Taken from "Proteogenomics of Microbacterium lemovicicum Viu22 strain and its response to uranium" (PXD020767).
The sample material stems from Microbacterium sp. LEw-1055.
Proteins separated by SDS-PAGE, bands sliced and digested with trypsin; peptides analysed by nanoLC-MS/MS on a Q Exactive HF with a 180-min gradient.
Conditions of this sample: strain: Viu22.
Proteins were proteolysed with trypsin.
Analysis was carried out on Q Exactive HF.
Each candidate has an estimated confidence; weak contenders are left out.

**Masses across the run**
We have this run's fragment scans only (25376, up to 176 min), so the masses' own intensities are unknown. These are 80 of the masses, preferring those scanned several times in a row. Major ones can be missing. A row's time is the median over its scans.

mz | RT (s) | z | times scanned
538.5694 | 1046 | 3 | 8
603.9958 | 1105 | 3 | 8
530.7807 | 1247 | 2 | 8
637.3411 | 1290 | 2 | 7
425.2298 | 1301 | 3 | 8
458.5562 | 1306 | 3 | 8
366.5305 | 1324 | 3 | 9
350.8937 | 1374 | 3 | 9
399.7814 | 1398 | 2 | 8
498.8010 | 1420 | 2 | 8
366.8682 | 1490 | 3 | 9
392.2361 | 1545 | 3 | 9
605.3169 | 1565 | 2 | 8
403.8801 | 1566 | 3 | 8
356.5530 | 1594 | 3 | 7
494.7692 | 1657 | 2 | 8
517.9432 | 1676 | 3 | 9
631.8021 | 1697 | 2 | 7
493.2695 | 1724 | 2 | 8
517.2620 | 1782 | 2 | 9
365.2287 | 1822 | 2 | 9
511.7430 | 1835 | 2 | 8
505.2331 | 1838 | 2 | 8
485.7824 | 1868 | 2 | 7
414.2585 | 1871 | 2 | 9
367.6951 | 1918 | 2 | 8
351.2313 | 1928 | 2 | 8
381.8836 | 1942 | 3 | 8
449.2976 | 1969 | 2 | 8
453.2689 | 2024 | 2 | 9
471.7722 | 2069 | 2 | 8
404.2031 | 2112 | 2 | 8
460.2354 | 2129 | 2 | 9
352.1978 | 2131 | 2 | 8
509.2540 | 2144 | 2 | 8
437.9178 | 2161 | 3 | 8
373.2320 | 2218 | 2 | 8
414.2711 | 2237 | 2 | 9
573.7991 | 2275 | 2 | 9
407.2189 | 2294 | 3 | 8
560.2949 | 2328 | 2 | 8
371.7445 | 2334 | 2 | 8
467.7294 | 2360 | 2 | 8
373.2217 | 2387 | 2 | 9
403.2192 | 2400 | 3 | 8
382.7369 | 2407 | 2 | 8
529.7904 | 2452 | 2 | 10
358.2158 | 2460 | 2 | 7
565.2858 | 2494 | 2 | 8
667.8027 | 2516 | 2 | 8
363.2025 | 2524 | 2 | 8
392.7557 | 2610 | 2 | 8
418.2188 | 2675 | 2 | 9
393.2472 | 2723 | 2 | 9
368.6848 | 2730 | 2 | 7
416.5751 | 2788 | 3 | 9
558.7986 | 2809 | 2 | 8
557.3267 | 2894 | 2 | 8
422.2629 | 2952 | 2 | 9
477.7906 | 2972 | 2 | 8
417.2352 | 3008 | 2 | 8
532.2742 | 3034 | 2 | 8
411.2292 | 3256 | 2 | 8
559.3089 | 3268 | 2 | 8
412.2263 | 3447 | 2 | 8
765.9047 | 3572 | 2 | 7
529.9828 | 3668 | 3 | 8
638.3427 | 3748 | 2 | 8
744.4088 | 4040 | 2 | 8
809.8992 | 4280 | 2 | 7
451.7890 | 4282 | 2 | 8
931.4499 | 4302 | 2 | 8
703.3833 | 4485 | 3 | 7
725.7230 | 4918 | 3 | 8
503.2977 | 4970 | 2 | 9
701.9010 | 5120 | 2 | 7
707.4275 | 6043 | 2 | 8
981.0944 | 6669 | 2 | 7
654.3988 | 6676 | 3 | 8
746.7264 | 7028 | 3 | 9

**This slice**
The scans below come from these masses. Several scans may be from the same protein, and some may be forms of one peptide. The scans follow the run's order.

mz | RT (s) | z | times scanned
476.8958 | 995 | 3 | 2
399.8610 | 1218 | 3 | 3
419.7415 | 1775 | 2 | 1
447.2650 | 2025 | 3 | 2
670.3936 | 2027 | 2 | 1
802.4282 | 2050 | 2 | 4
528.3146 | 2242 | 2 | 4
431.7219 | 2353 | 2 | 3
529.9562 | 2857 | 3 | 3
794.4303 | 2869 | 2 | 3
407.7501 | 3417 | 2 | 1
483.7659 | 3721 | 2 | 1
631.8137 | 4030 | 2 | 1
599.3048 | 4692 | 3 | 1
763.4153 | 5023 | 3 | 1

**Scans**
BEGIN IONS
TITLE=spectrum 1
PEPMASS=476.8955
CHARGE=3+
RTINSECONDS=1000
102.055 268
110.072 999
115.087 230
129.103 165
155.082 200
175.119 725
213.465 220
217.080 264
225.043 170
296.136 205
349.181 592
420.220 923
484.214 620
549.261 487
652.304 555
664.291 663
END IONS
Shortlist:
1) STSHAPALDEASSR (prob. 0.99)
Peak identities: imm. E = 102.055, imm. H = 110.072, y_1+ = 175.119, int(SHA) = 296.136, y_3+ = 349.181, y_4+ = 420.220, b_5+ = 484.214, y_5+ = 549.261, b_7+ = 652.304, y_6+ = 664.291

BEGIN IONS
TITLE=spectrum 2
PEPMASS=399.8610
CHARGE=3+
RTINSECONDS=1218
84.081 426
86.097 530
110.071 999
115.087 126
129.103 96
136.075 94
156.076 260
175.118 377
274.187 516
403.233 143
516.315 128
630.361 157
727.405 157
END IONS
Shortlist:
1) M[+15.9949]ADHPNIEVR (prob. 0.99)
Peak identities: imm. L/I = 86.097, imm. H = 110.071, y_1+ = 175.118, y_2+ = 274.187, y_3+ = 403.233, y_4+ = 516.315, y_5+ = 630.361, y_6+ = 727.405

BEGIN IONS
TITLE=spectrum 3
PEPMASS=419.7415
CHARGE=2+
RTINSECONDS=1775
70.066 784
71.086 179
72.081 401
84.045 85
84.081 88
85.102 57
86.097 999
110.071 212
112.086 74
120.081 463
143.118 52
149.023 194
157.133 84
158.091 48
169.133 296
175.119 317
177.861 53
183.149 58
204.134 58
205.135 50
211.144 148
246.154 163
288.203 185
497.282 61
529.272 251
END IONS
Shortlist:
1) IPVPGEAR (prob. 0.95)
Peak identities: imm. P = 70.066, imm. V = 72.081, imm. E-H2O = 84.045, imm. L/I = 86.097, imm. R-NH3 = 112.086, y_1-NH3+ = 158.091, y_1+ = 175.119, a_2+ = 183.149, b_2+ = 211.144, y_2+ = 246.154, y_5+ = 529.272

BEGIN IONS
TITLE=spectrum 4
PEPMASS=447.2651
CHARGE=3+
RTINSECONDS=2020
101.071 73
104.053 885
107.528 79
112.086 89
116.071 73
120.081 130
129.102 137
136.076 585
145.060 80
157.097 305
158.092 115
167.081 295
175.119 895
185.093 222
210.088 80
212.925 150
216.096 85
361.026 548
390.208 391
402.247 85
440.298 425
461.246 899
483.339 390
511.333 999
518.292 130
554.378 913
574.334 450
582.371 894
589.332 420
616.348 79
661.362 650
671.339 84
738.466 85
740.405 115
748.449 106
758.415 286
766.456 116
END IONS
Shortlist:
1) RLVAAAPSLASQR (prob. 0.75)
2) RLVAAAPSIASQR (prob. 0.20)
From: ABC transporter ATP-binding protein (MTE01_21040, A0A4Y3QMI3, Microbacterium testaceum)
Peak identities (first sequence): imm. Q = 101.071, imm. R-NH3 = 112.086, int(PS-CO) = 157.097, y_1-NH3+ = 158.092, int(PS-H2O) = 167.081, y_1+ = 175.119, int(PS) = 185.093, int(SQ) = 216.096, y_3+ = 390.208, b_4+ = 440.298, y_4+ = 461.246, a_5+ = 483.339, b_5+ = 511.333, a_6+ = 554.378, y_5+ = 574.334, b_6+ = 582.371, y_6+ = 661.362, a_8+ = 738.466, y_7-H2O+ = 740.405, b_8-H2O+ = 748.449, y_7+ = 758.415, b_8+ = 766.456

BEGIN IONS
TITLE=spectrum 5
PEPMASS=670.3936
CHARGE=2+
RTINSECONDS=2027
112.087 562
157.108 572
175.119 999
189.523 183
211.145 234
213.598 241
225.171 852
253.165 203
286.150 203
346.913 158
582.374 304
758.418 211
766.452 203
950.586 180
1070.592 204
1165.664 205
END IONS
Shortlist:
1) RLVAAAPSLASQR (prob. 0.70)
2) RLVAAAPSIASQR (prob. 0.20)
From: ABC transporter ATP-binding protein (MTE01_21040, A0A4Y3QMI3, Microbacterium testaceum)
Peak identities (first sequence): imm. R-NH3 = 112.087, y_1-H2O+ = 157.108, y_1+ = 175.119, b_2-NH3+ = 253.165, y_2-NH3+ = 286.150, b_6+ = 582.374, y_7+ = 758.418, b_8+ = 766.452, b_10+ = 950.586, y_11+ = 1070.592, b_12+ = 1165.664

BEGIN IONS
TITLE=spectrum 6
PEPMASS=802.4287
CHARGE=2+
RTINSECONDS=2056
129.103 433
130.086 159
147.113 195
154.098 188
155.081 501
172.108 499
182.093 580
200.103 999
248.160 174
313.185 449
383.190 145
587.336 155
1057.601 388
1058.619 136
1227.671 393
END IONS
Shortlist:
1) QAISM[+15.9949]SINRPEITK (prob. 0.90)
Peak identities: y_1-H2O+ = 129.103, y_1-NH3+ = 130.086, y_1+ = 147.113, a_2+ = 172.108, b_2-H2O+ = 182.093, b_2+ = 200.103, y_2+ = 248.160, b_3+ = 313.185, b_4-NH3+ = 383.190, y_5+ = 587.336, y_9+ = 1057.601, y_11-CH4SO+ = 1227.671

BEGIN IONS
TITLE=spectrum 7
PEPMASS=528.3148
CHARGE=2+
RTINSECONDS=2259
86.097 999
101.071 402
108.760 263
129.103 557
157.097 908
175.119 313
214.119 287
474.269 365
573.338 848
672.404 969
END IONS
Shortlist:
1) VGVQVVTPTR (prob. 0.99)
From: Chaperone protein DnaJ (dnaJ, A0A147FBS4, Microbacterium testaceum)
Peak identities: imm. Q = 101.071, a_2+ = 129.103, b_2+ = 157.097, y_1+ = 175.119, y_4+ = 474.269, y_5+ = 573.338, y_6+ = 672.404

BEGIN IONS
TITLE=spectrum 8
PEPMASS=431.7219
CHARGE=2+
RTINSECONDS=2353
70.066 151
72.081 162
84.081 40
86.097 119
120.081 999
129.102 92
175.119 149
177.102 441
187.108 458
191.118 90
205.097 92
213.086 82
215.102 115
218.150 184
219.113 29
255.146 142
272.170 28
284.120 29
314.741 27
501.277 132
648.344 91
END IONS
Shortlist:
1) DVFASAPR (prob. 0.90)
Peak identities: imm. P = 70.066, imm. V = 72.081, imm. F = 120.081, y_1+ = 175.119, a_2+ = 187.108, int(FA-CO) = 191.118, b_2+ = 215.102, int(FA) = 219.113, y_2-NH3+ = 255.146, y_2+ = 272.170, y_5+ = 501.277, y_6+ = 648.344

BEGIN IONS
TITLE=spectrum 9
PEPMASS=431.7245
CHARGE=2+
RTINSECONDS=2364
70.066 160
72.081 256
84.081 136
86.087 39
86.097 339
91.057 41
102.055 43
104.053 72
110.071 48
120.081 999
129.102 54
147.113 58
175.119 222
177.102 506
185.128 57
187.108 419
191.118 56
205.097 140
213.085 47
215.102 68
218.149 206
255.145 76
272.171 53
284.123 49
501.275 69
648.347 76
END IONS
Same precursor as scan 8 and at about the same time. Recurring here: that scan's b_2+, y_1+, y_2+, y_5+ and y_6+.
Shortlist:
1) DVFASAPR (prob. 0.98)
Peak identities: imm. P = 70.066, imm. V = 72.081, imm. F = 120.081, y_1+ = 175.119, a_2+ = 187.108, b_2+ = 215.102, y_2-NH3+ = 255.145, y_2+ = 272.171, y_5+ = 501.275, y_6+ = 648.347

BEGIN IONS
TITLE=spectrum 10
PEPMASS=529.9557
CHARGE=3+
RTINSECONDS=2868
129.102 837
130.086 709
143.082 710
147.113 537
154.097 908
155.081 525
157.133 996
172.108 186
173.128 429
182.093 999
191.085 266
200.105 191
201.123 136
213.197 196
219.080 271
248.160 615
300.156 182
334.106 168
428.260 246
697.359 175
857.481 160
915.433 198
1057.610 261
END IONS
Compared with scan 6, this peptide measures about 16.00 Da lighter. Shared peaks include that scan's b_2+, y_1+, y_2+ and y_9+.
Shortlist:
1) QAISMSINRPEITK (prob. 0.90)
Peak identities: y_1-H2O+ = 129.102, y_1-NH3+ = 130.086, y_1+ = 147.113, a_2+ = 172.108, b_2-H2O+ = 182.093, b_2+ = 200.105, y_2+ = 248.160, y_7+ = 857.481, y_9+ = 1057.610

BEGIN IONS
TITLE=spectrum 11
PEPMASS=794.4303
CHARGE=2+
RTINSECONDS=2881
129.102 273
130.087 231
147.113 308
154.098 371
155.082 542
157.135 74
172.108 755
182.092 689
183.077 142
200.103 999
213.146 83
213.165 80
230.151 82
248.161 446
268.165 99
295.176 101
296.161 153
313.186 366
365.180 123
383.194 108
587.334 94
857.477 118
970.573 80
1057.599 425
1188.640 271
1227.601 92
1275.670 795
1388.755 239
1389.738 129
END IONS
Same neutral mass as scan 10, at another charge and at about the same time. The peaks in common include that scan's b_2+, y_1+, y_2+, y_7+ and y_9+.
Shortlist:
1) QAISMSINRPEITK (prob. 0.99)
Peak identities: y_1-H2O+ = 129.102, y_1-NH3+ = 130.087, y_1+ = 147.113, a_2+ = 172.108, b_2-H2O+ = 182.092, b_2-NH3+ = 183.077, b_2+ = 200.103, y_2-H2O+ = 230.151, y_2+ = 248.161, b_3-H2O+ = 295.176, b_3-NH3+ = 296.161, b_3+ = 313.186, b_4-NH3+ = 383.194, y_5+ = 587.334, y_7+ = 857.477, y_8+ = 970.573, y_9+ = 1057.599, y_10+ = 1188.640, y_11+ = 1275.670, y_12+ = 1388.755

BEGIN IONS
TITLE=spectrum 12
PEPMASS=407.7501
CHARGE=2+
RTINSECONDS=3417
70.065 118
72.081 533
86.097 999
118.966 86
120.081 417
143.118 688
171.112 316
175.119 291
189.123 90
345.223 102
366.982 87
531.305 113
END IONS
Shortlist:
1) AVIWAVR (prob. 0.95)
Peak identities: imm. V = 72.081, imm. L/I = 86.097, a_2+ = 143.118, b_2+ = 171.112, y_1+ = 175.119, y_3+ = 345.223, y_4+ = 531.305

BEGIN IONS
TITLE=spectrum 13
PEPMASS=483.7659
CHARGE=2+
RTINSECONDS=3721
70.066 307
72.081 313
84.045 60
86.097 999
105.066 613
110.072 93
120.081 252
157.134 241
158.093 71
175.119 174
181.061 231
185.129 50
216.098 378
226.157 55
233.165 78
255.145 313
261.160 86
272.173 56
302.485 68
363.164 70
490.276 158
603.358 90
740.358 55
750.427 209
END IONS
Shortlist: no reliable match

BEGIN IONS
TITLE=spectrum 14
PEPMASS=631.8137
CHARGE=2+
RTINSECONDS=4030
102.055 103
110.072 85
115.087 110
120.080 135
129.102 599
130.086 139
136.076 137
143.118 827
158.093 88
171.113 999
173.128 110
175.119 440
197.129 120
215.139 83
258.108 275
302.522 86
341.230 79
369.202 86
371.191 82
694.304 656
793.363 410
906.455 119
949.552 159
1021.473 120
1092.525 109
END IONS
Shortlist:
1) VAADLVC[+57.0215]VMER (prob. 0.99)
From: ABC transporter ATP-binding protein (MTE01_21040, A0A4Y3QMI3, Microbacterium testaceum)
Peak identities: imm. E = 102.055, a_2+ = 143.118, y_1-NH3+ = 158.093, b_2+ = 171.113, y_1+ = 175.119, int(AAD) = 258.108, int(AADL) = 371.191, y_5+ = 694.304, y_6+ = 793.363, y_7+ = 906.455, y_8+ = 1021.473, y_9+ = 1092.525

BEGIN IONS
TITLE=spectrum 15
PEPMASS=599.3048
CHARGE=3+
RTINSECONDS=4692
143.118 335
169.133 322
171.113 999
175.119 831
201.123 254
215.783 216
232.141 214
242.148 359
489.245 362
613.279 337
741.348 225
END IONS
Shortlist:
1) VAAVGETTAAALQSMGYR (prob. 0.90)
Peak identities: a_2+ = 143.118, b_2+ = 171.113, y_1+ = 175.119, b_3+ = 242.148, y_5+ = 613.279, y_6+ = 741.348

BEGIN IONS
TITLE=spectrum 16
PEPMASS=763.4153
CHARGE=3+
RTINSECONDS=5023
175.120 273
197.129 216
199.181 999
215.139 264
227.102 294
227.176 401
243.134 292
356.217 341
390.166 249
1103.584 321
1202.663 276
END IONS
Shortlist:
1) LLEIEPEYVVC[+57.0215]SNGAVVLKR (prob. 0.90)
Peak identities: y_1+ = 175.120, a_2+ = 199.181, int(LE-CO) = 215.139, int(EP) = 227.102, b_2+ = 227.176, int(LE) = 243.134, b_3+ = 356.217, int(PEY) = 390.166, y_10+ = 1103.584, y_11+ = 1202.663

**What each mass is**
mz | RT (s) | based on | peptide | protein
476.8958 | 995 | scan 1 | STSHAPALDEASSR | -
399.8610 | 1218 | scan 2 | M[+15.9949]ADHPNIEVR | -
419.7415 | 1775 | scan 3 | IPVPGEAR | -
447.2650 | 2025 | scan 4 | RLVAAAPSLASQR (I or L uncertain) | ABC transporter ATP-binding protein (A0A4Y3QMI3)
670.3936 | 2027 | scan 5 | RLVAAAPSLASQR (I or L uncertain) | ABC transporter ATP-binding protein (A0A4Y3QMI3)
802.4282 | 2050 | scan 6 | QAISM[+15.9949]SINRPEITK | -
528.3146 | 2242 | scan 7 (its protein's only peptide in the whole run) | VGVQVVTPTR | dnaJ (rests on one peptide)
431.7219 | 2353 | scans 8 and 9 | DVFASAPR | -
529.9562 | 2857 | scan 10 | QAISMSINRPEITK | -
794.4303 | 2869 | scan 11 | QAISMSINRPEITK | -
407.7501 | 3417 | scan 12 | AVIWAVR | -
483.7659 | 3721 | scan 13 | unassigned | -
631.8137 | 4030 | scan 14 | VAADLVC[+57.0215]VMER | ABC transporter ATP-binding protein (A0A4Y3QMI3)
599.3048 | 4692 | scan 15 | VAAVGETTAAALQSMGYR | -
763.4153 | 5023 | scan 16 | LLEIEPEYVVC[+57.0215]SNGAVVLKR | -

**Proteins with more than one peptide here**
- Scans 4, 5 and 14: 2 peptides of ABC transporter ATP-binding protein (MTE01_21040, A0A4Y3QMI3, Microbacterium testaceum). These scans cover residues 259-271 and 506-516 of its 554 residues.